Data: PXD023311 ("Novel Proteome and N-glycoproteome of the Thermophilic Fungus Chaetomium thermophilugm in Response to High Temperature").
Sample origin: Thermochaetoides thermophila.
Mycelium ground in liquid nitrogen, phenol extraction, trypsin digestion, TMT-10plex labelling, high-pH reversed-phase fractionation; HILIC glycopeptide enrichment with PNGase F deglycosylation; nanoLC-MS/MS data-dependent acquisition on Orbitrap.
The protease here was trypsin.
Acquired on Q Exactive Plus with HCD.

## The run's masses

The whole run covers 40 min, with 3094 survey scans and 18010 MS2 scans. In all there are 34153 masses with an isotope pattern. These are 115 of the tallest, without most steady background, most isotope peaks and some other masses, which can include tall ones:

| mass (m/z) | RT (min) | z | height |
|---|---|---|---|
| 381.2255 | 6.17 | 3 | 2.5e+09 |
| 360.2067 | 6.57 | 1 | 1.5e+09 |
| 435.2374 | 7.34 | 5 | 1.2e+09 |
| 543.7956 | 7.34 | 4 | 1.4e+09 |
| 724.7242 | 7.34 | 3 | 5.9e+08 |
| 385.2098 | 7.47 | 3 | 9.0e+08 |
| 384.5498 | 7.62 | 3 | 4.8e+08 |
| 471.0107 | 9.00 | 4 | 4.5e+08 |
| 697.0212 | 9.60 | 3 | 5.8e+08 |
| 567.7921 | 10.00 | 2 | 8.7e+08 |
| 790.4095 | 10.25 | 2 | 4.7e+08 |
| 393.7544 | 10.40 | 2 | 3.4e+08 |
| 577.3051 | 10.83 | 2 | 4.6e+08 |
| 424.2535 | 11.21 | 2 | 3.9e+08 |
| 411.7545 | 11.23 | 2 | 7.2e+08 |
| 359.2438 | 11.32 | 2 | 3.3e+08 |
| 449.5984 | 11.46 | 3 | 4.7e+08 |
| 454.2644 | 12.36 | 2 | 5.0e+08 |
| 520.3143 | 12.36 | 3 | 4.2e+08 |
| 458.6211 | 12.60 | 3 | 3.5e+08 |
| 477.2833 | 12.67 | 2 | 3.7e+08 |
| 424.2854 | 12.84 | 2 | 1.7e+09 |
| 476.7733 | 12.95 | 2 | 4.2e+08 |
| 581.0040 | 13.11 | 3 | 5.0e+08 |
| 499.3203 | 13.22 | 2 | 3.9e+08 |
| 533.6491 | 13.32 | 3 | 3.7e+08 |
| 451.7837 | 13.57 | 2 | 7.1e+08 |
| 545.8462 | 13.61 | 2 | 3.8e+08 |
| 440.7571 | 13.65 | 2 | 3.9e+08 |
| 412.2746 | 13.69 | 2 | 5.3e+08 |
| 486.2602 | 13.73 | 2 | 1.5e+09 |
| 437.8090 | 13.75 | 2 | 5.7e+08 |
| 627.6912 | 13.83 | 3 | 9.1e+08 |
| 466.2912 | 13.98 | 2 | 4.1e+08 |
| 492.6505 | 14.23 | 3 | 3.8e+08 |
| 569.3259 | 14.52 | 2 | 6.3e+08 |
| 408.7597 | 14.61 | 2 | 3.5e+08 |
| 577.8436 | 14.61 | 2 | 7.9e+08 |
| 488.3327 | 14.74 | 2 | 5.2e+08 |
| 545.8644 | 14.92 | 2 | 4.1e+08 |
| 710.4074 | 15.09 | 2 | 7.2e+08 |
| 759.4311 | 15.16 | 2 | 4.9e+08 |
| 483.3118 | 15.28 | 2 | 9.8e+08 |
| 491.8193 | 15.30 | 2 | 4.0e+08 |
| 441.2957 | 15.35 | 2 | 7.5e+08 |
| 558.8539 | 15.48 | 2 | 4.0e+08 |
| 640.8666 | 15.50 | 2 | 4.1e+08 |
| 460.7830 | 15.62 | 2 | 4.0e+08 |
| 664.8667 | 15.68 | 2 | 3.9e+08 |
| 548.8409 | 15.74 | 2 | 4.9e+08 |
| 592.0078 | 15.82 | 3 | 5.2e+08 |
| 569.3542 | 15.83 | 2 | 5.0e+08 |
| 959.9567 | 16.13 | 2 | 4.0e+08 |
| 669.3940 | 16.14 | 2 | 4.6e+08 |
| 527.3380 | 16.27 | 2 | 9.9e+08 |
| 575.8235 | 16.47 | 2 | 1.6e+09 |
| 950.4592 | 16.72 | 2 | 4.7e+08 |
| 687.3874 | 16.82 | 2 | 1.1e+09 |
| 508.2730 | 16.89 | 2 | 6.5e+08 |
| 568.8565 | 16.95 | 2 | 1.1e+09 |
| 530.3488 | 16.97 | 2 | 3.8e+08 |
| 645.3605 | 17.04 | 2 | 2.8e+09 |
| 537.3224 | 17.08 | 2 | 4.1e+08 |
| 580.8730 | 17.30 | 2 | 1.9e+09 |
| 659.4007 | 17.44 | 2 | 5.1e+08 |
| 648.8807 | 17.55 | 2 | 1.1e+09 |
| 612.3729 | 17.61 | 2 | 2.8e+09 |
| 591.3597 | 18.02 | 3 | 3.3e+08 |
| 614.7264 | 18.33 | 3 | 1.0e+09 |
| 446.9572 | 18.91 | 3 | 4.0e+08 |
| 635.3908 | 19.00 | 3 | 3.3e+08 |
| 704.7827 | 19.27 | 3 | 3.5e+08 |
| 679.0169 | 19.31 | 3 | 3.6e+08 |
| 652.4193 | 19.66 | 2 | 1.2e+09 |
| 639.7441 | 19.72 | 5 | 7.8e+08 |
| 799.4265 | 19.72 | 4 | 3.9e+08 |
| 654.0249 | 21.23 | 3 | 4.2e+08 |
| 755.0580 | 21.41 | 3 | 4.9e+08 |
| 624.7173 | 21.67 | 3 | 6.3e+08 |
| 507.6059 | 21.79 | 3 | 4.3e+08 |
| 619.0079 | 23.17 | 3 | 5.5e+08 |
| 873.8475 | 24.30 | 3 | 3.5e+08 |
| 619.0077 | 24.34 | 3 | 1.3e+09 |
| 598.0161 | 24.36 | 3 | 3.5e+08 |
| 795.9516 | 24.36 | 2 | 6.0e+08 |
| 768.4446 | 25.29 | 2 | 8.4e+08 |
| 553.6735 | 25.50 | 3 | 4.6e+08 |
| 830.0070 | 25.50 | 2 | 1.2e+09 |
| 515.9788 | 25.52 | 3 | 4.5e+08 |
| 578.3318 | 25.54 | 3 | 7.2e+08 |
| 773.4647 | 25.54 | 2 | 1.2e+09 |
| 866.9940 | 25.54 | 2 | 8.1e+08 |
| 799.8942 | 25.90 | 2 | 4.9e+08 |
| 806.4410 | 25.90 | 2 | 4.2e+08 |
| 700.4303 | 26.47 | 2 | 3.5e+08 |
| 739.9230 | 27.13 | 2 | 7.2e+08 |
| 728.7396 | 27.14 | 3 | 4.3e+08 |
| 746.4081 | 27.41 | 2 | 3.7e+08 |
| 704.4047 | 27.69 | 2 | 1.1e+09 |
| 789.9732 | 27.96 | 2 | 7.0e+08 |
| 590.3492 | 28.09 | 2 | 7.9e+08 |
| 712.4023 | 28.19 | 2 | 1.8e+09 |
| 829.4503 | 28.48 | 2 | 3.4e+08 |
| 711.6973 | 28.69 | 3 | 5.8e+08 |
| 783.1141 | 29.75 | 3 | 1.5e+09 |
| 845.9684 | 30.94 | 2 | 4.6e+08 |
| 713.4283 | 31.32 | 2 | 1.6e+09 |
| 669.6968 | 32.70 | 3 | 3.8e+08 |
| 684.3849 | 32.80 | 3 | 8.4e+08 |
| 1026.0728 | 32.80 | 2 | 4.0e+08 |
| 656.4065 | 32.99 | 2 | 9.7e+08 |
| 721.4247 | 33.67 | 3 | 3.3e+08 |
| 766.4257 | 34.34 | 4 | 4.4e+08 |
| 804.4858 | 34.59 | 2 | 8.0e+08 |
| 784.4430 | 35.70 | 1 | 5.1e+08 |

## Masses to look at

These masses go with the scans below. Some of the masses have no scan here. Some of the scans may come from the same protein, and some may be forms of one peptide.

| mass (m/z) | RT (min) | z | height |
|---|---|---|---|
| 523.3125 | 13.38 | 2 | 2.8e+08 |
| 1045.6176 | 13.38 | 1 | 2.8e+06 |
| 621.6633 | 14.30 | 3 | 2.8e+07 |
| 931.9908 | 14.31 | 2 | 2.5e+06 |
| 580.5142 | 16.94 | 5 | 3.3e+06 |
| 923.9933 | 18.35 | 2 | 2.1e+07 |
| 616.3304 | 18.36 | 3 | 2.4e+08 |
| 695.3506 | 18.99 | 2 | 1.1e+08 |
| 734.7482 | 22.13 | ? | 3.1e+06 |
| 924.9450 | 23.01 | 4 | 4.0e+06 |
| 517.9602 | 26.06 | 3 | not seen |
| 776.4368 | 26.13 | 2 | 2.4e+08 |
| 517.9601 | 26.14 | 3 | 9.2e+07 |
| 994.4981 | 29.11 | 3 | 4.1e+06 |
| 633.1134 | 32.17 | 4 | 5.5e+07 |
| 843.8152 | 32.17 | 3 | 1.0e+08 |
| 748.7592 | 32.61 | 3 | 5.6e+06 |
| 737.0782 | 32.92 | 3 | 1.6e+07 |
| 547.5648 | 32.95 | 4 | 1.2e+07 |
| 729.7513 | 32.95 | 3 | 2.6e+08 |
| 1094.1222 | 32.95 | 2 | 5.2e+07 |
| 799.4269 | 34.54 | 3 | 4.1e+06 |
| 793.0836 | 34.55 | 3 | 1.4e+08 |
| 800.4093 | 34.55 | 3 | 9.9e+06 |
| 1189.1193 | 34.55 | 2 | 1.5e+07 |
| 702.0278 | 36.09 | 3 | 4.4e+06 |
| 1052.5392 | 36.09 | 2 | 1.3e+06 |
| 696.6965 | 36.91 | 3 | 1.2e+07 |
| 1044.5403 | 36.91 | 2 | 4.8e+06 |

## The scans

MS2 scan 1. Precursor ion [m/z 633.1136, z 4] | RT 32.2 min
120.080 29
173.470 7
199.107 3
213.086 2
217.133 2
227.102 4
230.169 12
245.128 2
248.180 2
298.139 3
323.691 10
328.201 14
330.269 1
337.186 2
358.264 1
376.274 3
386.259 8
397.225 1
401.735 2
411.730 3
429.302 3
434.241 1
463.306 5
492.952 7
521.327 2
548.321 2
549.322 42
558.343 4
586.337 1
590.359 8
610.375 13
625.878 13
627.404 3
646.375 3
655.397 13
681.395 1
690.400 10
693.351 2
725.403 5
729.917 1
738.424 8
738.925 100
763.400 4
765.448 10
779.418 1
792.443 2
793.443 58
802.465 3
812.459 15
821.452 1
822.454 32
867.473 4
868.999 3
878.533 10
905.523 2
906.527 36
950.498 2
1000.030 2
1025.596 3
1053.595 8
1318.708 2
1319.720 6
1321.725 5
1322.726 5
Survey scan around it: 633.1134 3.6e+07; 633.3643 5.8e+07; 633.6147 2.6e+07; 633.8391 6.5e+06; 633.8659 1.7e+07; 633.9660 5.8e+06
Assigned peaks: 376.274 y1 +K(tmt) | 463.306 y2 +S | 610.375 y3 +F | 725.403 y4 +D | 822.454 y5 +P | 411.730 y5++ | 590.359 y6++ +K(tmt) | 625.878 y7++ +A | 690.400 y8++ +E | 738.925 y9++ +P | 492.952 y9+++ | 812.459 y10++ +F | 868.999 y11++ +L | 386.259 b2 +(tmt)-GV | 549.322 b3 +Y | 646.375 b4 +P | 793.443 b5 +F | 906.527 b6 +L | 1053.595 b7 +F | 681.395 y8-H2O++ | 729.917 y9-H2O++ | 358.264 a2 | 521.327 a3 | 765.448 a5 | 878.533 a6 | 1025.596 a7 | 199.107 internal PE-CO | 213.086 internal PD | 217.133 internal PF-CO | 227.102 internal PE | 245.128 internal PF | 298.139 internal PEA | 429.302 internal AK(tmt) | 558.343 internal EAK(tmt) | 655.397 internal PEAK(tmt) | 867.473 internal PEAK(tmt)PD | 120.080 Imm-F | 230.169 tag ion
Proposed sequence: (tmt)-GVYPFLFPEAK(tmt)PDFSK(tmt) 0.99

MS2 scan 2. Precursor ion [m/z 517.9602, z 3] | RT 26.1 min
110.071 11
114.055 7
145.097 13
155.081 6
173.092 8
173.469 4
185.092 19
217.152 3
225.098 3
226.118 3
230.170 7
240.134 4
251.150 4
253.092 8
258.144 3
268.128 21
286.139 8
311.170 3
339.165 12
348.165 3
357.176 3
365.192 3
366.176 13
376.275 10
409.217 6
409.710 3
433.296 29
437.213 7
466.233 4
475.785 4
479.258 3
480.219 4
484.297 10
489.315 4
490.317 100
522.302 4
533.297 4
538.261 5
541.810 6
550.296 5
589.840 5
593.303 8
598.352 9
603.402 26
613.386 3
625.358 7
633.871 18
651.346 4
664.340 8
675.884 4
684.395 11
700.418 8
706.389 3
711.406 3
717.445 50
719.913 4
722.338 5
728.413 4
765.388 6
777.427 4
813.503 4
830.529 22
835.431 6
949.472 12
Assigned peaks: 376.275 y1 +K(tmt) | 433.296 y2 +G | 217.152 y2++ | 490.317 y3 +G | 603.402 y4 +L | 717.445 y5 +N | 830.529 y6 +L | 484.297 y7++ +H | 541.810 y8++ +D | 598.352 y9++ +L | 633.871 y10++ +A | 684.395 y11++ +T | 719.913 y12++ +A | 114.055 b1 +(ac)-A | 185.092 b2 +A | 286.139 b3 +T | 357.176 b4 +A | 835.431 b8 | 949.472 b9 +N | 700.418 y5-NH3 | 813.503 y6-NH3 | 475.785 y7-NH3++ | 533.297 y8-NH3++ | 589.840 y9-NH3++ | 625.358 y10-NH3++ | 675.884 y11-NH3++ | 711.406 y12-NH3++ | 268.128 b3-H2O | 339.165 b4-H2O | 409.217 b8-H2O++ | 466.233 b9-H2O++ | 258.144 a3 | 145.097 internal AT-CO | 155.081 internal AT-H2O | 173.092 internal AT | 225.098 internal DH-CO | 251.150 internal HL | 253.092 internal DH | 365.192 internal HLN | 366.176 internal LDH | 437.213 internal ALDH | 479.258 internal LDHL | 480.219 internal DHLN | 110.071 Imm-H | 230.170 tag ion
Proposed sequence: (ac)-AATALDHLNLGGK(tmt) 0.99

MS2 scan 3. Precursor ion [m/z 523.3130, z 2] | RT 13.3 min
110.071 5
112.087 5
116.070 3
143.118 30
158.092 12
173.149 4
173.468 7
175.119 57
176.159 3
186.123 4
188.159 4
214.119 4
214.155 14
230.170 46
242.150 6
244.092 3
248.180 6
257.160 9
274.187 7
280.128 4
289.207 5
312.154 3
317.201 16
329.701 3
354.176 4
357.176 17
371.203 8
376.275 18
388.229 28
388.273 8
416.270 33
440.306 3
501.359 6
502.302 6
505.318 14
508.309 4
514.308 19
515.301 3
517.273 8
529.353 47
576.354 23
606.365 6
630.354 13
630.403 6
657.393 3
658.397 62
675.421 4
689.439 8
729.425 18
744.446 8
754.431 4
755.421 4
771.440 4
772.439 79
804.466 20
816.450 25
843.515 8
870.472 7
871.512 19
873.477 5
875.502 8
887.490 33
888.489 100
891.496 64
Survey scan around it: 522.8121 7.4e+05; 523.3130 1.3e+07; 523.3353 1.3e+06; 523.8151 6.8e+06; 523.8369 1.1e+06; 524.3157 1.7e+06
Assigned peaks: 175.119 y1 +R | 274.187 y2 +V | 388.229 y3 +N | 517.273 y4 +E | 630.354 y5 +I | 729.425 y6 +V | 317.201 b1 +(tmt)-S | 416.270 b2 +V | 529.353 b3 +I | 658.397 b4 +E | 772.439 b5 +N | 871.512 b6 +V | 158.092 y1-NH3 | 257.160 y2-NH3 | 371.203 y3-NH3 | 754.431 b5-H2O | 289.207 a1 | 388.273 a2 | 501.359 a3 | 630.403 a4 | 744.446 a5 | 843.515 a6 | 514.308 parent-H2O++ | 186.123 internal NV-CO | 214.119 internal NV | 244.092 internal EN | 357.176 internal IEN | 112.087 Imm-R-NH3 | 230.170 tag ion
Proposed sequence: (tmt)-SVIENVR 0.99

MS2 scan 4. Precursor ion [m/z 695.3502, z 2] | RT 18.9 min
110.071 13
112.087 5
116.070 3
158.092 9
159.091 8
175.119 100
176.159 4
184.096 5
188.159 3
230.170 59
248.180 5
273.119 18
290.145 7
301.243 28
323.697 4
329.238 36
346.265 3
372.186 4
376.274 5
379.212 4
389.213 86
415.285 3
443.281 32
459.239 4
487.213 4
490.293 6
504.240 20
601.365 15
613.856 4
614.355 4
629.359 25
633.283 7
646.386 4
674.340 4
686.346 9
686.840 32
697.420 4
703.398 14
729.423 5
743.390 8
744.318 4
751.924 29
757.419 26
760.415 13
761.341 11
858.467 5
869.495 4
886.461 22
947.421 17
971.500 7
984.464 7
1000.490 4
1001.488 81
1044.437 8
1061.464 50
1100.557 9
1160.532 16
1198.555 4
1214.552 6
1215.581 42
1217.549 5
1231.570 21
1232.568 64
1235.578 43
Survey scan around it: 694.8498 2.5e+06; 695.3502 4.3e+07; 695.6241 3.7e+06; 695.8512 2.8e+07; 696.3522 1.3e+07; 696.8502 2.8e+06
Assigned peaks: 175.119 y1 +R | 290.145 y2 +D | 389.213 y3 +V | 504.240 y4 +D | 633.283 y5 +E | 761.341 y6 +Q | 947.421 y7 +W | 1061.464 y8 +N | 329.238 b1 +(tmt)-V | 443.281 b2 +N | 629.359 b3 +W | 757.419 b4 +Q | 886.461 b5 +E | 1001.488 b6 +D | 1100.557 b7 +V | 1215.581 b8 +D | 158.092 y1-NH3 | 273.119 y2-NH3 | 372.186 y3-NH3 | 487.213 y4-NH3 | 744.318 y6-NH3 | 1044.437 y8-NH3 | 984.464 b6-NH3 | 1198.555 b8-NH3 | 301.243 a1 | 415.285 a2 | 601.365 a3 | 729.423 a4 | 858.467 a5 | 686.346 parent-H2O++ | 686.840 parent-NH3++ | 112.087 Imm-R-NH3 | 159.091 Imm-W | 230.170 tag ion
Proposed sequence: (tmt)-VNWQEDVDR 0.99

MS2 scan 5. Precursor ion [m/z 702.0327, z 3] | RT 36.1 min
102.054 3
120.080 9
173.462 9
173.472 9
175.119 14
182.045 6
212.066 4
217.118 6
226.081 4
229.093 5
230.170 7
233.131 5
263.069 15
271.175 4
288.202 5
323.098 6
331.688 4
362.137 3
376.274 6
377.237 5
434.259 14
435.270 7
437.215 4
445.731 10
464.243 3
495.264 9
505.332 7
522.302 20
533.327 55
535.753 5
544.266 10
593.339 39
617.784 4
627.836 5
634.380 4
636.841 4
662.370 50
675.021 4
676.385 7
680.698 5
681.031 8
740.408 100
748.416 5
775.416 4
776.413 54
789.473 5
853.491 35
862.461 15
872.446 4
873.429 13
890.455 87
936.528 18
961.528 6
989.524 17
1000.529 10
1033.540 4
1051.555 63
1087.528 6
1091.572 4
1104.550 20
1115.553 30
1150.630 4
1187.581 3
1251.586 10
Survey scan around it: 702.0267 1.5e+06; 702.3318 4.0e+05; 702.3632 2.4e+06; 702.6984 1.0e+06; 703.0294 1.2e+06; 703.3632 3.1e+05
Assigned peaks: 175.119 y1 +R | 288.202 y2 +I | 435.270 y3 +F | 522.302 y4 +S | 593.339 y5 +A | 740.408 y6 +F | 853.491 y7 +I | 1000.529 y8 +M(ox) | 1115.553 y9 +D | 377.237 b1 +(tmt)-F | 434.259 b2 +G | 533.327 b3 +V | 662.370 b4 +E | 776.413 b5 +N | 890.455 b6 +N | 989.524 b7 +V | 1104.550 b8 +D | 1251.586 b9 +M(ox) | 271.175 y2-NH3 | 936.528 y8-CH4SO | 1051.555 y9-CH4SO | 1150.630 y10-CH4SO | 872.446 b6-H2O | 873.429 b6-NH3 | 1087.528 b8-NH3 | 1187.581 b9-CH4SO | 505.332 a3 | 634.380 a4 | 748.416 a5 | 862.461 a6 | 961.528 a7 | 680.698 parent-CH4SO+++ | 229.093 internal NN | 263.069 internal DM(ox) | 362.137 internal VDM(ox) | 102.054 Imm-E | 120.080 Imm-F | 230.170 tag ion | 681.031 parent-CH4SO+++ M+1
Proposed sequence: (tmt)-FGVENNVDM(ox)IFASFIR 0.90

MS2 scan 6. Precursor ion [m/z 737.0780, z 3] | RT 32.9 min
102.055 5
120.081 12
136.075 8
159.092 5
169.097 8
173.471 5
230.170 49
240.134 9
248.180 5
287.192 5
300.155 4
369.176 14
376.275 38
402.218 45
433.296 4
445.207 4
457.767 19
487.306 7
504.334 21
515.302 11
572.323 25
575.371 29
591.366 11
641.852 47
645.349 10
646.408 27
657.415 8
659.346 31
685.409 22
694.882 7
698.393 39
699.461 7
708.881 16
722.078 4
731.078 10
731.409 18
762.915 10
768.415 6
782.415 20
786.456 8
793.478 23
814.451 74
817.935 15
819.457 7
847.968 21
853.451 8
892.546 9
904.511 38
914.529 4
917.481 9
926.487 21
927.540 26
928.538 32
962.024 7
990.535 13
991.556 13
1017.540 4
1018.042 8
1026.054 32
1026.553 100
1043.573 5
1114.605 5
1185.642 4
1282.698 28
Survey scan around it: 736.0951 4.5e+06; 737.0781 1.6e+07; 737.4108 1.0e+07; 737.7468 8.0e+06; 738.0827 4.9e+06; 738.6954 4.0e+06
Assigned peaks: 376.275 y1 +K(tmt) | 504.334 y2 +Q | 575.371 y3 +A | 646.408 y4 +A | 793.478 y5 +F | 892.546 y6 +V | 1043.573 y7 +E(na) | 1114.605 y8 +A | 1185.642 y9 +A | 1282.698 y10 +P | 641.852 y10++ | 698.393 y11++ +I | 762.915 y12++ +E | 819.457 y13++ +I | 847.968 y14++ +G | 904.511 y15++ +L | 962.024 y16++ +D | 287.192 b1 +(tmt)-G | 402.218 b2 +D | 515.302 b3 +L | 572.323 b4 +G | 685.409 b5 +I | 814.451 b6 +E | 927.540 b7 +I | 487.306 a3 | 657.415 a5 | 786.456 a6 | 731.078 parent-H2O+++ | 731.409 parent-NH3+++ | 169.097 internal PA | 240.134 internal PAA | 300.155 internal GIE | 102.055 Imm-E | 120.081 Imm-F | 230.170 tag ion
Proposed sequence: (tmt)-GDLGIEIPAAEVFAAQK(tmt) and a sodium ion in place of a proton (+21.982 Da), position not fixed by the fragments 0.90

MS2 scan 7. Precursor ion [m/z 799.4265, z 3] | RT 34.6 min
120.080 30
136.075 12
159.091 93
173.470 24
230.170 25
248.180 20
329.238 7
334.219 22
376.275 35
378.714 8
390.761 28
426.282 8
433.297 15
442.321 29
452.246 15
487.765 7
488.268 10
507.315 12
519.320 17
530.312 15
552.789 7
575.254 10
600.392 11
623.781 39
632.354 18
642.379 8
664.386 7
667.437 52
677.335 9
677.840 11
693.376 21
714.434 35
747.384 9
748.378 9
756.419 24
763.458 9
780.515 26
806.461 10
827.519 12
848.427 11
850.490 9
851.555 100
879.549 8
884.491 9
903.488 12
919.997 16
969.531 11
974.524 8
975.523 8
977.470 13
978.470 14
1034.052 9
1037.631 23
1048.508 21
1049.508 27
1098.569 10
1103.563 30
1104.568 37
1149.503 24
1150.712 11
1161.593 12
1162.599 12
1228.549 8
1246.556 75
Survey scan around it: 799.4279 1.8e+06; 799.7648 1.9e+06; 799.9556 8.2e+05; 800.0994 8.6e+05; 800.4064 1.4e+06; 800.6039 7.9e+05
Assigned peaks: 642.379 b4 | 756.419 b5 +N | 903.488 b6 +F | 974.524 b7 +A | 1103.563 b8 +E | 120.080 Imm-F | 230.170 tag ion | 975.523 b7 M+1 | 1104.568 b8 M+1
Proposed sequence: (tmt)-QGLNNFAEILAETDGVM(ox)VAR at M+3 0.40

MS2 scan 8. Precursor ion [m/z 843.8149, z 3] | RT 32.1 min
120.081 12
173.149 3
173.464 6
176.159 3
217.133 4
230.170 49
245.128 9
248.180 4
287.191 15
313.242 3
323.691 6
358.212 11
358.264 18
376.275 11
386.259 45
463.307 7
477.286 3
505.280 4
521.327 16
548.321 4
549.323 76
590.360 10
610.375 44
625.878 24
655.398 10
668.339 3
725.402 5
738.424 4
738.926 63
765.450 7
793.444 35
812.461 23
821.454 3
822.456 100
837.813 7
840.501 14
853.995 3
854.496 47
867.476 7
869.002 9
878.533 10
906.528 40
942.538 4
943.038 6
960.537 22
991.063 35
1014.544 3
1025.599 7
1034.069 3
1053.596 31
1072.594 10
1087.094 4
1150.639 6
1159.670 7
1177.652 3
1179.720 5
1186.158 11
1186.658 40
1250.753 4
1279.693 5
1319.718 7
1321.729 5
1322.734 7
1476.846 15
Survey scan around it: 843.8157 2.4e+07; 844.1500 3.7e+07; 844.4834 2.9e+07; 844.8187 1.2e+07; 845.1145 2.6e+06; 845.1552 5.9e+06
The same neutral mass as scan 1, at another charge and at about the same time. Recurring here: scan 1's y3, y4, y5, y6++, y7++, y9++, y10++ and y11++.
Assigned peaks: 376.275 y1 +K(tmt) | 463.307 y2 +S | 610.375 y3 +F | 725.402 y4 +D | 822.456 y5 +P | 1179.720 y6 +K(tmt) | 590.360 y6++ | 1250.753 y7 +A | 625.878 y7++ | 1476.846 y9 +PE | 738.926 y9++ | 812.461 y10++ +F | 869.002 y11++ +L | 942.538 y12++ +F | 991.063 y13++ +P | 1072.594 y14++ +Y | 287.191 b1 +(tmt)-G | 386.259 b2 +V | 549.323 b3 +Y | 793.444 b5 +PF | 906.528 b6 +L | 1053.596 b7 +F | 1150.639 b8 +P | 1279.693 b9 +E | 854.496 b11++ +AK(tmt) | 960.537 b13++ +PD | 1034.069 b14++ +F | 358.264 a2 | 521.327 a3 | 765.450 a5 | 878.533 a6 | 1025.599 a7 | 837.813 parent-H2O+++ | 217.133 internal PF-CO | 245.128 internal PF | 358.212 internal PFL | 505.280 internal PFLF | 655.398 internal PEAK(tmt) | 867.476 internal PEAK(tmt)PD | 120.081 Imm-F | 230.170 tag ion | 943.038 y12++ M+1
Proposed sequence: (tmt)-GVYPFLFPEAK(tmt)PDFSK(tmt) 0.99

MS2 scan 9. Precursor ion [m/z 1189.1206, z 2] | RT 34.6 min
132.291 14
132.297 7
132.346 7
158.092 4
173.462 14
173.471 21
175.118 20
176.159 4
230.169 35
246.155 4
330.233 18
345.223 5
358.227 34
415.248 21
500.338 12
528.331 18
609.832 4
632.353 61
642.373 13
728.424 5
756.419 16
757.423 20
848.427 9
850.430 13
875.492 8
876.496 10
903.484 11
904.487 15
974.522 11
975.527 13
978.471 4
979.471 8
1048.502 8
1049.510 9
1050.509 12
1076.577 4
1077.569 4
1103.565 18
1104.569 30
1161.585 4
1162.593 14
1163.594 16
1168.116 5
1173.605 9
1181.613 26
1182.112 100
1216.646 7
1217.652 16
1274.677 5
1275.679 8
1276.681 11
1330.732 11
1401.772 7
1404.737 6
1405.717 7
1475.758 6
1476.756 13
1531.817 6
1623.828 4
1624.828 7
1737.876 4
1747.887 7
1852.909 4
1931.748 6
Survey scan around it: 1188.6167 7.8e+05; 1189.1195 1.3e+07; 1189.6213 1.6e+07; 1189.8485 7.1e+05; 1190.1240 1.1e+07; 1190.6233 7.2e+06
Assigned peaks: 175.118 y1 +R | 246.155 y2 +A | 345.223 y3 +V | 632.353 y6 +GVM | 848.427 y8 +TD | 1048.502 y10 +AE | 1161.585 y11 +L | 1274.677 y12 +I | 358.227 b1 +(tmt)-Q | 415.248 b2 +G | 528.331 b3 +L | 642.373 b4 +N | 756.419 b5 +N | 903.484 b6 +F | 974.522 b7 +A | 1103.565 b8 +E | 1216.646 b9 +I | 158.092 y1-NH3 | 330.233 a1 | 500.338 a3 | 728.424 a5 | 875.492 a6 | 230.169 tag ion | 975.527 b7 M+1 | 1049.510 y10 M+1 | 1050.509 y10 M+2
Proposed sequence: (tmt)-QGLNNFAEILAETDGVMVAR 0.99

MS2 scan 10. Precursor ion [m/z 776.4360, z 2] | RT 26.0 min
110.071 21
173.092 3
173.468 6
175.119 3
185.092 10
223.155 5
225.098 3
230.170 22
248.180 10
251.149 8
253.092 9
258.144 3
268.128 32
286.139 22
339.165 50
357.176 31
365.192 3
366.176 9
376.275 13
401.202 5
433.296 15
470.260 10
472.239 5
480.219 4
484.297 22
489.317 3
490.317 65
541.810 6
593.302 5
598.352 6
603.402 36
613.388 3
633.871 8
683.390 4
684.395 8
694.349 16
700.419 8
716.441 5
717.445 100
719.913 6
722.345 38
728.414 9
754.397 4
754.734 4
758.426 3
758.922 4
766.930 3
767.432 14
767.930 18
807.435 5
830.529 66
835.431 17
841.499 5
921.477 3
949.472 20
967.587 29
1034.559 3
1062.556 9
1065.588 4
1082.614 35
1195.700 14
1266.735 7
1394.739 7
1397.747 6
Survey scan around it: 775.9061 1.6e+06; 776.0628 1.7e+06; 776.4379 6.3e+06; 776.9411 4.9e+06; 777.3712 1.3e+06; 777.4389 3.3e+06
Same neutral mass as scan 2, at another charge and at about the same time. Recurring here: that scan's y5, y6, y7++, y8++, y9++, y10++, y11++ and y12++.
Assigned peaks: 376.275 y1 +K(tmt) | 433.296 y2 +G | 490.317 y3 +G | 603.402 y4 +L | 717.445 y5 +N | 830.529 y6 +L | 967.587 y7 +H | 484.297 y7++ | 1082.614 y8 +D | 541.810 y8++ | 1195.700 y9 +L | 598.352 y9++ | 1266.735 y10 +A | 633.871 y10++ | 684.395 y11++ +T | 719.913 y12++ +A | 185.092 b2 +(ac)-AA | 286.139 b3 +T | 357.176 b4 +A | 470.260 b5 +L | 722.345 b7 +DH | 835.431 b8 +L | 949.472 b9 +N | 1062.556 b10 +L | 700.419 y5-NH3 | 1065.588 y8-NH3 | 268.128 b3-H2O | 339.165 b4-H2O | 258.144 a3 | 694.349 a7 | 807.435 a8 | 921.477 a9 | 1034.559 a10 | 767.432 parent-H2O++ | 767.930 parent-NH3++ | 173.092 internal AT | 223.155 internal HL-CO | 225.098 internal DH-CO | 251.149 internal HL | 253.092 internal DH | 365.192 internal HLN | 366.176 internal LDH | 401.202 internal TALD | 480.219 internal DHLN | 110.071 Imm-H | 230.170 tag ion
Proposed sequence: (ac)-AATALDHLNLGGK(tmt) 0.99

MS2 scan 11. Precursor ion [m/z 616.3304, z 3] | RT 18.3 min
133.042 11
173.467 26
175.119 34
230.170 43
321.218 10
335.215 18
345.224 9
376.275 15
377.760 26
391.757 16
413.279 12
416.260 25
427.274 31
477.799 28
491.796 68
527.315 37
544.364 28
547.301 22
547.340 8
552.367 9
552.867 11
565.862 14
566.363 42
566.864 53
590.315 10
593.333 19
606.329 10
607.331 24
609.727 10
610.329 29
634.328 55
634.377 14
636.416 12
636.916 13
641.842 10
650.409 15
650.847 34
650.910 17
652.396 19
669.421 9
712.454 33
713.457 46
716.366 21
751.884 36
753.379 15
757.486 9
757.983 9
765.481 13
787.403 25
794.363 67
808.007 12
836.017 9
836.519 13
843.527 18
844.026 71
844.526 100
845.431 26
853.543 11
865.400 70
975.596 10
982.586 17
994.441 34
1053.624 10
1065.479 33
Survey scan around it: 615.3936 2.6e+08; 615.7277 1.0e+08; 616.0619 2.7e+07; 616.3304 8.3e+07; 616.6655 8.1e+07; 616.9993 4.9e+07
Assigned peaks: 175.119 y1 +R | 345.224 y3 +AV | 416.260 y4 +A | 547.301 y5 +M | 634.328 y6 +S | 794.363 y7 +C(cam) | 865.400 y8 +A | 994.441 y9 +E | 1065.479 y10 +A | 669.421 b4 | 335.215 b4++ | 391.757 b5++ +I | 853.543 b6 +A | 427.274 b6++ | 982.586 b7 +E | 491.796 b7++ | 1053.624 b8 +A | 527.315 b8++ | 607.331 b9++ +C(cam) | 650.847 b10++ +S | 716.366 b11++ +M | 751.884 b12++ +A | 787.403 b13++ +A | 652.396 b4-NH3 | 765.481 b5-NH3 | 836.519 b6-NH3 | 641.842 b10-H2O++ | 610.329 parent-H2O+++ | 133.042 Imm-C(cam) | 230.170 tag ion
Proposed sequence: (tmt)-RPVSIAEAC(cam)SMAAVR 0.99

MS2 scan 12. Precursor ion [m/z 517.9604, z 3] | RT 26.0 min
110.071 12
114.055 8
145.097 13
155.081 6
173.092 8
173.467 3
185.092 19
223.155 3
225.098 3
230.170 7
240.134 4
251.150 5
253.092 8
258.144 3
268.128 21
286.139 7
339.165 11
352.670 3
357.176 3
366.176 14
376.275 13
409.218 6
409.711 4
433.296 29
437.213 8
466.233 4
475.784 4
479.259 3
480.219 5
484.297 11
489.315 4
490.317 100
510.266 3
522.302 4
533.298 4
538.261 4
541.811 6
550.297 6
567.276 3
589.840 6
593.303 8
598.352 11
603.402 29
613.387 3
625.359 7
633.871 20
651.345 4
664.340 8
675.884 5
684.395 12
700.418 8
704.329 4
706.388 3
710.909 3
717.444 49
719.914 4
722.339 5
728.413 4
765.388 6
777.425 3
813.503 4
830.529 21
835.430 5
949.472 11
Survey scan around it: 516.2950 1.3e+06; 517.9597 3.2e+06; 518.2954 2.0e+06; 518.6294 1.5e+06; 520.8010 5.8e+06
The same precursor as scan 2 and at about the same time. Recurring here: scan 2's y5, y6, y7++, y8++, y9++, y10++, y11++ and y12++.
Assigned peaks: 376.275 y1 +K(tmt) | 433.296 y2 +G | 490.317 y3 +G | 603.402 y4 +L | 717.444 y5 +N | 830.529 y6 +L | 484.297 y7++ +H | 541.811 y8++ +D | 598.352 y9++ +L | 633.871 y10++ +A | 684.395 y11++ +T | 719.914 y12++ +A | 114.055 b1 +(ac)-A | 185.092 b2 +A | 286.139 b3 +T | 357.176 b4 +A | 722.339 b7 +LDH | 835.430 b8 +L | 949.472 b9 +N | 700.418 y5-NH3 | 813.503 y6-NH3 | 475.784 y7-NH3++ | 533.298 y8-NH3++ | 589.840 y9-NH3++ | 625.359 y10-NH3++ | 675.884 y11-NH3++ | 710.909 y12-H2O++ | 268.128 b3-H2O | 339.165 b4-H2O | 567.276 b6-H2O | 704.329 b7-H2O | 352.670 b7-H2O++ | 409.218 b8-H2O++ | 466.233 b9-H2O++ | 258.144 a3 | 145.097 internal AT-CO | 155.081 internal AT-H2O | 173.092 internal AT | 223.155 internal HL-CO | 225.098 internal DH-CO | 251.150 internal HL | 253.092 internal DH | 366.176 internal LDH | 437.213 internal ALDH | 479.259 internal LDHL | 480.219 internal DHLN | 110.071 Imm-H | 230.170 tag ion
Proposed sequence: (ac)-AATALDHLNLGGK(tmt) 0.99

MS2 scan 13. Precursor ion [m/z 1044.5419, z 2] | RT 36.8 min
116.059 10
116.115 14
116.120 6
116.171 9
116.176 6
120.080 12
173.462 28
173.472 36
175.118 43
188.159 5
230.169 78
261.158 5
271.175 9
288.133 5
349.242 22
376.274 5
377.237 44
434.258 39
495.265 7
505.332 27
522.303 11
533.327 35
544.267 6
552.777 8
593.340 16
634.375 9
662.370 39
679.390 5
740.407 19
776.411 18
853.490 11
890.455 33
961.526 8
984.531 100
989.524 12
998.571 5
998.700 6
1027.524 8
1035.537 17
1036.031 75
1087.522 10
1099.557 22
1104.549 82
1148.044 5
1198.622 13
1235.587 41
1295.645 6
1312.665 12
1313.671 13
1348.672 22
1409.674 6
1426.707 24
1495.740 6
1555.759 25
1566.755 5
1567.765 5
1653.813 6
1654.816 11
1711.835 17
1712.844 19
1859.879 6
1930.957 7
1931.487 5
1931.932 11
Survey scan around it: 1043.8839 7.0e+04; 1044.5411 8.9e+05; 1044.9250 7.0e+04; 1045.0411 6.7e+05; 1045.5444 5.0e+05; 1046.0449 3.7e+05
Relative to scan 5, this peptide measures about 16.01 Da lighter. Shared peaks include scan 5's b6, b7, b8, y1, y4, y5, y6 and y7. Moved by the same mass: scan 5's b9 to 1235.587, y8 to 984.531, y9 to 1099.557.
Assigned peaks: 175.118 y1 +R | 522.303 y4 +SFI | 593.340 y5 +A | 740.407 y6 +F | 853.490 y7 +I | 984.531 y8 +M | 1099.557 y9 +D | 1198.622 y10 +V | 1312.665 y11 +N | 1426.707 y12 +N | 1555.759 y13 +E | 1654.816 y14 +V | 1711.835 y15 +G | 377.237 b1 +(tmt)-F | 434.258 b2 +G | 533.327 b3 +V | 662.370 b4 +E | 776.411 b5 +N | 890.455 b6 +N | 989.524 b7 +V | 1104.549 b8 +D | 1235.587 b9 +M | 1348.672 b10 +I | 1495.740 b11 +F | 1653.813 b13 +AS | 271.175 y2-NH3 | 1295.645 y11-NH3 | 1409.674 y12-NH3 | 1087.522 b8-NH3 | 349.242 a1 | 505.332 a3 | 634.375 a4 | 961.526 a7 | 1035.537 parent-H2O++ | 1036.031 parent-NH3++ | 261.158 internal IF | 120.080 Imm-F | 230.169 tag ion | 1313.671 y11 M+1 | 1712.844 y15 M+1
Proposed sequence: (tmt)-FGVENNVDMIFASFIR 0.99

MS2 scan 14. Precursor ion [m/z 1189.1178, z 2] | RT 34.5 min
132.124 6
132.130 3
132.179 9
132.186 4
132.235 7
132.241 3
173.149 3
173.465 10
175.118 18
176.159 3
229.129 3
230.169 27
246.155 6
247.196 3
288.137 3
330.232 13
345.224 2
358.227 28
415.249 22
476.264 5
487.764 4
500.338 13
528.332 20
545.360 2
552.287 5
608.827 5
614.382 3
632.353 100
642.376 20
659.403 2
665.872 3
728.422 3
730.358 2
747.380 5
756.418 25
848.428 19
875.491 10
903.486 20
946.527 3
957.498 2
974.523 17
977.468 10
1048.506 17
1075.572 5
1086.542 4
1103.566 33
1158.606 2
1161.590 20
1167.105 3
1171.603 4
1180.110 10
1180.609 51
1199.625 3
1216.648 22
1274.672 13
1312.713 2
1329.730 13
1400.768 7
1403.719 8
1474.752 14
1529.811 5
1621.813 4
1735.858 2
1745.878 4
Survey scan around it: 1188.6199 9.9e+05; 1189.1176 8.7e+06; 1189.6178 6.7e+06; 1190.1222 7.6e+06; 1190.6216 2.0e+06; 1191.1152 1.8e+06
The same precursor as scan 9 and at about the same time. Recurring here: that scan's y1, y2, y3, y6, y8, y10, y11 and y12.
Assigned peaks: 175.118 y1 +R | 246.155 y2 +A | 345.224 y3 +V | 476.264 y4 +M | 632.353 y6 +GV | 747.380 y7 +D | 848.428 y8 +T | 977.468 y9 +E | 1048.506 y10 +A | 1161.590 y11 +L | 1274.672 y12 +I | 1403.719 y13 +E | 1474.752 y14 +A | 1621.813 y15 +F | 1735.858 y16 +N | 358.227 b1 +(tmt)-Q | 415.249 b2 +G | 528.332 b3 +L | 642.376 b4 +N | 756.418 b5 +N | 903.486 b6 +F | 974.523 b7 +A | 1103.566 b8 +E | 1216.648 b9 +I | 1329.730 b10 +L | 1400.768 b11 +A | 1529.811 b12 +E | 1745.878 b14 +TD | 229.129 y2-NH3 | 730.358 y7-NH3 | 957.498 b7-NH3 | 1086.542 b8-NH3 | 1199.625 b9-NH3 | 1312.713 b10-NH3 | 330.232 a1 | 500.338 a3 | 614.382 a4 | 728.422 a5 | 875.491 a6 | 946.527 a7 | 1075.572 a8 | 1180.110 parent-H2O++ | 1180.609 parent-NH3++ | 288.137 internal GVM | 230.169 tag ion
Proposed sequence: (tmt)-QGLNNFAEILAETDGVMVAR 0.99

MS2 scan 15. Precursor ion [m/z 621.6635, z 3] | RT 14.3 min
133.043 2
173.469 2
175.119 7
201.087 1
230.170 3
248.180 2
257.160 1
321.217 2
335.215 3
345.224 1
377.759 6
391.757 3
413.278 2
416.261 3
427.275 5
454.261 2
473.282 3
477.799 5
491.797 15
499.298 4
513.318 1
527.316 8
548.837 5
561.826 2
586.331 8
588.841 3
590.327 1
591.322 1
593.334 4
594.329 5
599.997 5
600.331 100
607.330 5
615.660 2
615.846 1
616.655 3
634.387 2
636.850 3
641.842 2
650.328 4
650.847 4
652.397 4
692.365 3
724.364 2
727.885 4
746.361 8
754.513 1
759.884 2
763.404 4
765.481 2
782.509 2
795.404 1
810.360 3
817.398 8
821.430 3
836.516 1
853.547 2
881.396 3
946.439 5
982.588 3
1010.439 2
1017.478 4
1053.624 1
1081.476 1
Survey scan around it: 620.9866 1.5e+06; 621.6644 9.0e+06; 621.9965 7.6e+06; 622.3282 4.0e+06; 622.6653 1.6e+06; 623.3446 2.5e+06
Compared with scan 11, the neutral mass is about 16.00 Da heavier. The peaks in common include scan 11's b7++, b8, b8++, b9++, b10++, y1, y3 and y4. Moved by the same mass, divided by the ion's charge: that scan's b11++ to 724.364, b12++ to 759.884, b13++ to 795.404, y6 to 650.328, y7 to 810.360.
Assigned peaks: 175.119 y1 +R | 345.224 y3 +AV | 416.261 y4 +A | 650.328 y6 +SM(ox) | 810.360 y7 +C(cam) | 881.396 y8 +A | 1010.439 y9 +E | 1081.476 y10 +A | 335.215 b4++ | 782.509 b5 +I | 391.757 b5++ | 853.547 b6 +A | 427.275 b6++ | 982.588 b7 +E | 491.797 b7++ | 1053.624 b8 +A | 527.316 b8++ | 607.330 b9++ +C(cam) | 650.847 b10++ +S | 724.364 b11++ +M(ox) | 759.884 b12++ +A | 795.404 b13++ +A | 257.160 y2-NH3 | 499.298 y5-CH4SO | 586.331 y6-CH4SO | 746.361 y7-CH4SO | 817.398 y8-CH4SO | 946.439 y9-CH4SO | 1017.478 y10-CH4SO | 652.397 b4-NH3 | 765.481 b5-NH3 | 836.516 b6-NH3 | 641.842 b10-H2O++ | 754.513 a5 | 600.331 parent-CH4SO+++ | 615.660 parent-H2O+++ | 133.043 Imm-C(cam) | 230.170 tag ion
Proposed sequence: (tmt)-RPVSIAEAC(cam)SM(ox)AAVR 0.99

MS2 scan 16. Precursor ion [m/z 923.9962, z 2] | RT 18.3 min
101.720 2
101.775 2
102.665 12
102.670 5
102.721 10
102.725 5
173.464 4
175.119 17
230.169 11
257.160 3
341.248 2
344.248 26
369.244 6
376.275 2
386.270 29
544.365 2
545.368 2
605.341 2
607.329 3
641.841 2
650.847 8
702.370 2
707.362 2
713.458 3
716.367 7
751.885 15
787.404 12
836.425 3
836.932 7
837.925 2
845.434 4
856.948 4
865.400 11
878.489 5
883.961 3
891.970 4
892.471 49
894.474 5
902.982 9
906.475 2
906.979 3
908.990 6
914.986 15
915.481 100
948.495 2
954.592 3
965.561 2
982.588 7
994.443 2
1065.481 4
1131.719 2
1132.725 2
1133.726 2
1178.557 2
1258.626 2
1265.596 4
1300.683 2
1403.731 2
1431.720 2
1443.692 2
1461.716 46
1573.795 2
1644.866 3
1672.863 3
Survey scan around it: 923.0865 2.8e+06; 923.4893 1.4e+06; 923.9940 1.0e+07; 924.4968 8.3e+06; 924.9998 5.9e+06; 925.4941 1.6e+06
The same neutral mass as scan 11, in a different charge state and at about the same time. The peaks in common include scan 11's b10++, b11++, b12++, b13++, y1, y8, y9 and y10.
Assigned peaks: 175.119 y1 +R | 865.400 y8 | 994.443 y9 +E | 1065.481 y10 +A | 1178.557 y11 +I | 1265.596 y12 +S | 1461.716 y14 +PV | 386.270 b1 +(tmt)-R | 982.588 b7 | 607.329 b9++ +AC(cam) | 1300.683 b10 +S | 650.847 b10++ | 1431.720 b11 +M | 716.367 b11++ | 751.885 b12++ +A | 1573.795 b13 +A | 787.404 b13++ | 1672.863 b14 +V | 836.932 b14++ | 257.160 y2-NH3 | 1443.692 y14-H2O | 965.561 b7-NH3 | 641.841 b10-H2O++ | 707.362 b11-H2O++ | 954.592 a7 | 1403.731 a11 | 1644.866 a14 | 914.986 parent-H2O++ | 915.481 parent-NH3++ | 230.169 tag ion
Proposed sequence: (tmt)-RPVSIAEAC(cam)SMAAVR 0.99

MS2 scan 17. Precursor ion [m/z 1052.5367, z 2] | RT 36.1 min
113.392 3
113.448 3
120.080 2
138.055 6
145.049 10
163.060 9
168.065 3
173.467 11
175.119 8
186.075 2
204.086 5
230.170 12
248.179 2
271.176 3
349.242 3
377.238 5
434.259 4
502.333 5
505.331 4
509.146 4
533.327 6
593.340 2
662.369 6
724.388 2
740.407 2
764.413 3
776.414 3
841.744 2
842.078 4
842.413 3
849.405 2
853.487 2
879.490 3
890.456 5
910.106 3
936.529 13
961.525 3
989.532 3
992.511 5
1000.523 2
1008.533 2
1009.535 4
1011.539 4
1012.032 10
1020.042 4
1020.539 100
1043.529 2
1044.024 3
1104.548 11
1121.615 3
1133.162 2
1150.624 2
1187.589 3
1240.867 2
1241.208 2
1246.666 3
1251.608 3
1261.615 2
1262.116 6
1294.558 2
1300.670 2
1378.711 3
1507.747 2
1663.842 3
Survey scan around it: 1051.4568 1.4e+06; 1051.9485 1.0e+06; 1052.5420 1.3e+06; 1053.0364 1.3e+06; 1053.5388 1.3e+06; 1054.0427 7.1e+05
The same neutral mass as scan 5, in a different charge state and at about the same time. Recurring here: that scan's b6, b7, b8, y1, y5, y6, y7 and y8.
Assigned peaks: 175.119 y1 +R | 593.340 y5 | 740.407 y6 +F | 853.487 y7 +I | 1000.523 y8 +M(ox) | 377.238 b1 +(tmt)-F | 434.259 b2 +G | 533.327 b3 +V | 662.369 b4 +E | 776.414 b5 +N | 890.456 b6 +N | 989.532 b7 +V | 1104.548 b8 +D | 271.176 y2-NH3 | 936.529 y8-CH4SO | 1150.624 y10-CH4SO | 1378.711 y12-CH4SO | 1507.747 y13-CH4SO | 1663.842 y15-CH4SO | 1187.589 b9-CH4SO | 1300.670 b10-CH4SO | 349.242 a1 | 505.331 a3 | 961.525 a7 | 1020.539 parent-CH4SO++ | 1043.529 parent-H2O++ | 1044.024 parent-NH3++ | 120.080 Imm-F | 230.170 tag ion
Proposed sequence: (tmt)-FGVENNVDM(ox)IFASFIR 0.99

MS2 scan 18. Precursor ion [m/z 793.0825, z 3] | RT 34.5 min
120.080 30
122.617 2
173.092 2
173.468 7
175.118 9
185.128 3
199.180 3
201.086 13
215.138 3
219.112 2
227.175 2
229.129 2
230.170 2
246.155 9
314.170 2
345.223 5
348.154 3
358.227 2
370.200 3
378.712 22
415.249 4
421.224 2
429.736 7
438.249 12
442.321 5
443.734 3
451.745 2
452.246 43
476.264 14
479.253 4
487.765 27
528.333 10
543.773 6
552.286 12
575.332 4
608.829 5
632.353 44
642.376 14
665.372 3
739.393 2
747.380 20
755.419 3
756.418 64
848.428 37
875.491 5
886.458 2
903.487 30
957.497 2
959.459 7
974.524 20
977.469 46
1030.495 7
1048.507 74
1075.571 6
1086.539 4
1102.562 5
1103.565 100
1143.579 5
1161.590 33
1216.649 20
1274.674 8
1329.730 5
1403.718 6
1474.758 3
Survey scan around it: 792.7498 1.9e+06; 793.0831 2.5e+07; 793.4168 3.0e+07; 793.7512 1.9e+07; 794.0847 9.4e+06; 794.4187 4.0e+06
The same neutral mass as scan 9, in a different charge state and at about the same time. The peaks in common include scan 9's y1, y2, y3, y6, y8, y10, y11 and y12.
Assigned peaks: 175.118 y1 +R | 246.155 y2 +A | 345.223 y3 +V | 476.264 y4 +M | 575.332 y5 +V | 632.353 y6 +G | 747.380 y7 +D | 848.428 y8 +T | 977.469 y9 +E | 1048.507 y10 +A | 1161.590 y11 +L | 1274.674 y12 +I | 1403.718 y13 +E | 1474.758 y14 +A | 358.227 b1 +(tmt)-Q | 415.249 b2 +G | 528.333 b3 +L | 642.376 b4 +N | 756.418 b5 +N | 903.487 b6 +F | 974.524 b7 +A | 1103.565 b8 +E | 1216.649 b9 +I | 1329.730 b10 +L | 229.129 y2-NH3 | 959.459 y9-H2O | 1030.495 y10-H2O | 1143.579 y11-H2O | 739.393 b5-NH3 | 886.458 b6-NH3 | 957.497 b7-NH3 | 1086.539 b8-NH3 | 875.491 a6 | 1075.571 a8 | 173.092 internal AE-CO | 185.128 internal LA | 199.180 internal IL-CO | 201.086 internal AE | 219.112 internal FA | 227.175 internal IL | 314.170 internal AEI | 348.154 internal FAE | 120.080 Imm-F | 230.170 tag ion
Proposed sequence: (tmt)-QGLNNFAEILAETDGVMVAR 0.99

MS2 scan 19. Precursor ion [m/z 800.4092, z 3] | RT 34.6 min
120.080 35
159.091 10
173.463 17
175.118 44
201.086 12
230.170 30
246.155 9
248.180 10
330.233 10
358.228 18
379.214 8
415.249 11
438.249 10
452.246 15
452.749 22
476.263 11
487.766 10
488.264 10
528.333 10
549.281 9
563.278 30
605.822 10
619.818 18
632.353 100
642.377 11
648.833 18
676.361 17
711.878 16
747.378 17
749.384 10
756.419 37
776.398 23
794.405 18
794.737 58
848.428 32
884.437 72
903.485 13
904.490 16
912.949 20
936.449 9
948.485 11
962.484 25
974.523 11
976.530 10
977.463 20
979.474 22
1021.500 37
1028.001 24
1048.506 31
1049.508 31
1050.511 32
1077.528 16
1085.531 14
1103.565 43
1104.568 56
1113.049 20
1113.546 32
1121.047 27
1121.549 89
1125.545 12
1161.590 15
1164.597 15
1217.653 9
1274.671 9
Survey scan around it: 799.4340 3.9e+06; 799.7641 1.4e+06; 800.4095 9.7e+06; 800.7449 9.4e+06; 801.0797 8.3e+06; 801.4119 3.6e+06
Relative to scan 9, the neutral mass is about 21.98 Da heavier. Shared peaks include scan 9's b7, y1, y2, y6, y8, y10, y11 and y12. Shifted by that mass: that scan's b8 to 1125.545.
Assigned peaks: 175.118 y1 +R | 246.155 y2 +A | 476.263 y4 +MV | 632.353 y6 +GV | 747.378 y7 +D | 848.428 y8 +T | 977.463 y9 +E | 1048.506 y10 +A | 1161.590 y11 +L | 1274.671 y12 +I | 936.449 y17++ | 1021.500 y19++ +GL | 358.228 b1 +(tmt)-Q | 415.249 b2 +G | 528.333 b3 +L | 642.377 b4 +N | 756.419 b5 +N | 903.485 b6 +F | 974.523 b7 +A | 1125.545 b8 +E(na) | 330.233 a1 | 794.405 parent-H2O+++ | 794.737 parent-NH3+++ | 120.080 Imm-F | 230.170 tag ion | 1049.508 y10 M+1 | 1050.511 y10 M+2
Proposed sequence: (tmt)-QGLNNFAEILAETDGVMVAR and a sodium ion in place of a proton (+21.982 Da), position not fixed by the fragments 0.90

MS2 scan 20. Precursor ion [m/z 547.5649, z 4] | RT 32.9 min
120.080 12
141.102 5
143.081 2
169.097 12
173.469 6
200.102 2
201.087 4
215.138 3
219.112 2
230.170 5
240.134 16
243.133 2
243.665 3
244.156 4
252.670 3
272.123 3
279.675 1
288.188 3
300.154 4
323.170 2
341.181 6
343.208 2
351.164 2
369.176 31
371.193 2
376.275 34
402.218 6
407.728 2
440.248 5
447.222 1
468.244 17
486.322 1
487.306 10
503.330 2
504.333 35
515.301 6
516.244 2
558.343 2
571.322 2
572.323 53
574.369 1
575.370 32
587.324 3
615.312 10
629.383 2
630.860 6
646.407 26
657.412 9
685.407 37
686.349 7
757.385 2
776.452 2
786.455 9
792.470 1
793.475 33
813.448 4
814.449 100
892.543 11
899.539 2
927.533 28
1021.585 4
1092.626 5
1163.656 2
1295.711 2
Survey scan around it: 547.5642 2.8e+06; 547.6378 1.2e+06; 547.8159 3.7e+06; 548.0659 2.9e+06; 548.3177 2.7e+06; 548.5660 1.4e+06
Compared with scan 6, the neutral mass is about 21.98 Da lighter. Recurring here: scan 6's b6, b7, y1, y2, y3, y4, y5 and y6. Shifted by that mass, divided by the ion's charge: scan 6's y7 to 1021.585, y8 to 1092.626, y9 to 1163.656, y10++ to 630.860.
Assigned peaks: 376.275 y1 +K(tmt) | 504.333 y2 +Q | 252.670 y2++ | 575.370 y3 +A | 288.188 y3++ | 646.407 y4 +A | 793.475 y5 +F | 892.543 y6 +V | 1021.585 y7 +E | 1092.626 y8 +A | 1163.656 y9 +A | 630.860 y10++ +P | 402.218 b2 +(tmt)-GD | 515.301 b3 +L | 572.323 b4 +G | 685.407 b5 +I | 814.449 b6 +E | 927.533 b7 +I | 1295.711 b11 | 486.322 y2-H2O | 244.156 y2-NH3++ | 558.343 y3-NH3 | 279.675 y3-NH3++ | 629.383 y4-NH3 | 776.452 y5-NH3 | 487.306 a3 | 657.412 a5 | 786.455 a6 | 899.539 a7 | 141.102 internal PA-CO | 143.081 internal AA | 169.097 internal PA | 200.102 internal AQ | 201.087 internal AE | 215.138 internal IE-CO | 219.112 internal FA | 240.134 internal PAA | 243.133 internal IE | 272.123 internal AAE | 300.154 internal GIE | 369.176 internal PAAE | 371.193 internal AAEV | 447.222 internal AEVF | 468.244 internal PAAEV | 615.312 internal PAAEVF | 120.080 Imm-F | 230.170 tag ion
Proposed sequence: (tmt)-GDLGIEIPAAEVFAAQK(tmt) 0.99

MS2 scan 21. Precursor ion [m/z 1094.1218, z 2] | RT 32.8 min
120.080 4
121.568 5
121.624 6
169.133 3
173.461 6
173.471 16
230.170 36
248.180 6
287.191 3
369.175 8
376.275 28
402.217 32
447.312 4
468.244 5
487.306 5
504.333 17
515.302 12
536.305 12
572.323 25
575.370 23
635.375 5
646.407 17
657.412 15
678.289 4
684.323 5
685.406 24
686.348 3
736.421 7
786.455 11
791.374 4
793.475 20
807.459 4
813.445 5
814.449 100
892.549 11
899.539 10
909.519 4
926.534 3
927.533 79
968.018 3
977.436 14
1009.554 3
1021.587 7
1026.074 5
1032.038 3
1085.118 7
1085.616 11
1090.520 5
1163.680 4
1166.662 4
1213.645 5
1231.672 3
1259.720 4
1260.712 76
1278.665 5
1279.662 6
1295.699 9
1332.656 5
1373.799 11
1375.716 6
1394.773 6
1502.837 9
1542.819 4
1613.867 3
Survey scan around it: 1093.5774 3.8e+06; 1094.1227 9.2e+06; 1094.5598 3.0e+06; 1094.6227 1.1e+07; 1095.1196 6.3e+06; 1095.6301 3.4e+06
The same neutral mass as scan 20, in a different charge state and at about the same time. The peaks in common include scan 20's b11, y1, y2, y3, y4, y5, y6 and y7.
Assigned peaks: 376.275 y1 +K(tmt) | 504.333 y2 +Q | 575.370 y3 +A | 646.407 y4 +A | 793.475 y5 +F | 892.549 y6 +V | 1021.587 y7 +E | 1260.712 y10 +PAA | 1373.799 y11 +I | 1502.837 y12 +E | 287.191 b1 +(tmt)-G | 402.217 b2 +D | 515.302 b3 +L | 572.323 b4 +G | 685.406 b5 +I | 814.449 b6 +E | 927.533 b7 +I | 1166.662 b10 +PAA | 1295.699 b11 +E | 1394.773 b12 +V | 909.519 b7-H2O | 487.306 a3 | 657.412 a5 | 786.455 a6 | 899.539 a7 | 1085.118 parent-H2O++ | 1085.616 parent-NH3++ | 369.175 internal PAAE | 468.244 internal PAAEV | 120.080 Imm-F | 230.170 tag ion
Proposed sequence: (tmt)-GDLGIEIPAAEVFAAQK(tmt) 0.99

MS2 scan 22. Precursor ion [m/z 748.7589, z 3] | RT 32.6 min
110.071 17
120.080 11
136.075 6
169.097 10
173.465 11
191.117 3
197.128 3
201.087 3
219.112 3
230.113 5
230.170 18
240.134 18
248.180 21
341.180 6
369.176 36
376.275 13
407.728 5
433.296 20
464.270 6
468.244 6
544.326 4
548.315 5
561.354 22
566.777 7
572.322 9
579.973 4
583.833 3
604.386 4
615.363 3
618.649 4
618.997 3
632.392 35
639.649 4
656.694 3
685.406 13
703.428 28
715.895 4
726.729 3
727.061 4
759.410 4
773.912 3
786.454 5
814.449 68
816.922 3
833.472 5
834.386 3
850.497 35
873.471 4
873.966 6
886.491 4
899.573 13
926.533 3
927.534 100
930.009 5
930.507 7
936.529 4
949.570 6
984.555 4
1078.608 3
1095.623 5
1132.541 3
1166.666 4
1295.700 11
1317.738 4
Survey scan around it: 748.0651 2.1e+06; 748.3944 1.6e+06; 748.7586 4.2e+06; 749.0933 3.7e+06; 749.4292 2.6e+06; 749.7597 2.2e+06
Assigned peaks: no assignments
Proposed sequence: not identified

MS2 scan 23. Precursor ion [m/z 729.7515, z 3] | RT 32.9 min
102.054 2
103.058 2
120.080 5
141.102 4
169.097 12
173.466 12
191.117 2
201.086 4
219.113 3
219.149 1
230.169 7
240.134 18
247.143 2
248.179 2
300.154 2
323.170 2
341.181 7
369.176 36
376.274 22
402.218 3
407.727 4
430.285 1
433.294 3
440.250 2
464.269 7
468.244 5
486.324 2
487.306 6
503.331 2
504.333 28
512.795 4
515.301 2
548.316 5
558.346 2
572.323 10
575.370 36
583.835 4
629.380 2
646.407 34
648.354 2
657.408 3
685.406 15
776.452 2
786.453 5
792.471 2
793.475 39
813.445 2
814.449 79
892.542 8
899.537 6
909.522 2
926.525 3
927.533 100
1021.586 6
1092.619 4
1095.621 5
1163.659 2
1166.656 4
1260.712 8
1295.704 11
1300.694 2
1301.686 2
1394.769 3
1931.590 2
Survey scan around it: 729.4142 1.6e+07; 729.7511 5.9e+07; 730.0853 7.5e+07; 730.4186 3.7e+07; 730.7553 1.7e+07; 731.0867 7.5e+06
Same neutral mass as scan 20, at another charge and at about the same time. Shared peaks include that scan's y2, y3, y4, y5, y6, y7, y8 and y9.
Assigned peaks: 376.274 y1 +K(tmt) | 504.333 y2 +Q | 575.370 y3 +A | 646.407 y4 +A | 793.475 y5 +F | 892.542 y6 +V | 1021.586 y7 +E | 1092.619 y8 +A | 1163.659 y9 +A | 1260.712 y10 +P | 402.218 b2 +(tmt)-GD | 515.301 b3 +L | 572.323 b4 +G | 685.406 b5 +I | 814.449 b6 +E | 927.533 b7 +I | 1095.621 b9 +PA | 1166.656 b10 +A | 1295.704 b11 +E | 1394.769 b12 +V | 486.324 y2-H2O | 558.346 y3-NH3 | 629.380 y4-NH3 | 776.452 y5-NH3 | 909.522 b7-H2O | 487.306 a3 | 657.408 a5 | 786.453 a6 | 899.537 a7 | 141.102 internal PA-CO | 169.097 internal PA | 191.117 internal FA-CO | 201.086 internal AE | 219.113 internal FA | 219.149 internal VF-CO | 240.134 internal PAA | 247.143 internal VF | 300.154 internal GIE | 369.176 internal PAAE | 468.244 internal PAAEV | 102.054 Imm-E | 120.080 Imm-F | 230.169 tag ion
Proposed sequence: (tmt)-GDLGIEIPAAEVFAAQK(tmt) 0.99

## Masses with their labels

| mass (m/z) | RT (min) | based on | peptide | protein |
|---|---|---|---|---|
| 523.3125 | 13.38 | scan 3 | (tmt)-SVIENVR | Pyruvate kinase (G0S2N6) |
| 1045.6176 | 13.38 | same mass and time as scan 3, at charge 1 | (tmt)-SVIENVR | Pyruvate kinase (G0S2N6) |
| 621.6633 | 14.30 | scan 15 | (tmt)-RPVSIAEAC(cam)SM(ox)AAVR | Pyruvate kinase (G0S2N6) |
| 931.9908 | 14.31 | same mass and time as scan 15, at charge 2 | (tmt)-RPVSIAEAC(cam)SM(ox)AAVR | Pyruvate kinase (G0S2N6) |
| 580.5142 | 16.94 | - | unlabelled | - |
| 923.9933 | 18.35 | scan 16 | (tmt)-RPVSIAEAC(cam)SMAAVR | Pyruvate kinase (G0S2N6) |
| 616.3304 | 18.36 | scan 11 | (tmt)-RPVSIAEAC(cam)SMAAVR | Pyruvate kinase (G0S2N6) |
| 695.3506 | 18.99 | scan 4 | (tmt)-VNWQEDVDR | Pyruvate kinase (G0S2N6) |
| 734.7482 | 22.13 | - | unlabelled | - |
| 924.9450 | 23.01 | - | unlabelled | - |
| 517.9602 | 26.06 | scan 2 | (ac)-AATALDHLNLGGK(tmt) | Pyruvate kinase (G0S2N6) |
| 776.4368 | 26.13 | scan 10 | (ac)-AATALDHLNLGGK(tmt) | Pyruvate kinase (G0S2N6) |
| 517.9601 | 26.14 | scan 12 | (ac)-AATALDHLNLGGK(tmt) | Pyruvate kinase (G0S2N6) |
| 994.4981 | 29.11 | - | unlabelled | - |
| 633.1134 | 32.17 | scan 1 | (tmt)-GVYPFLFPEAK(tmt)PDFSK(tmt) | Pyruvate kinase (G0S2N6) |
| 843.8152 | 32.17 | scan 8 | (tmt)-GVYPFLFPEAK(tmt)PDFSK(tmt) | Pyruvate kinase (G0S2N6) |
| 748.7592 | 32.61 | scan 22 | unlabelled | - |
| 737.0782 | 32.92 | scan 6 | (tmt)-GDLGIEIPAAEVFAAQK(tmt) + a sodium ion in place of a proton (+21.982 Da) (site open) | Pyruvate kinase (G0S2N6) |
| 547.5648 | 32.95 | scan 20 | (tmt)-GDLGIEIPAAEVFAAQK(tmt) | Pyruvate kinase (G0S2N6) |
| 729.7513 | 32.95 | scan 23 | (tmt)-GDLGIEIPAAEVFAAQK(tmt) | Pyruvate kinase (G0S2N6) |
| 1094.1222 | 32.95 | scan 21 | (tmt)-GDLGIEIPAAEVFAAQK(tmt) | Pyruvate kinase (G0S2N6) |
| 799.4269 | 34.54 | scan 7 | (tmt)-QGLNNFAEILAETDGVM(ox)VAR at M+3 (only a guess) | Pyruvate kinase (G0S2N6), if the peptide is right |
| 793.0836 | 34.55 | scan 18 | (tmt)-QGLNNFAEILAETDGVMVAR | Pyruvate kinase (G0S2N6) |
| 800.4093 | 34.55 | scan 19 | (tmt)-QGLNNFAEILAETDGVMVAR with a sodium ion in place of a proton (+21.982 Da) (unlocalised) | Pyruvate kinase (G0S2N6) |
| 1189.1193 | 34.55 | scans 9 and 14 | (tmt)-QGLNNFAEILAETDGVMVAR | Pyruvate kinase (G0S2N6) |
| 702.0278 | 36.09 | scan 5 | (tmt)-FGVENNVDM(ox)IFASFIR | Pyruvate kinase (G0S2N6) |
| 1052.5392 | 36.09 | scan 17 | (tmt)-FGVENNVDM(ox)IFASFIR | Pyruvate kinase (G0S2N6) |
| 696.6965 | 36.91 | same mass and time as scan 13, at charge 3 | (tmt)-FGVENNVDMIFASFIR | Pyruvate kinase (G0S2N6) |
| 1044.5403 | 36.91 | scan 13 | (tmt)-FGVENNVDMIFASFIR | Pyruvate kinase (G0S2N6) |

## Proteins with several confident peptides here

- Scans 1, 2, 3, 4, 5, 6, 8, 9, 10, 11, 12, 13, 14, 15, 16, 17, 18, 19, 20, 21 and 23: 8 peptides of Pyruvate kinase (CTHT_0017880, G0S2N6, Chaetomium thermophilum). These scans cover residues 2-14, 75-81, 214-229, 258-294, 387-401 and 451-475 of its 528 residues. Scan 7 may belong here too.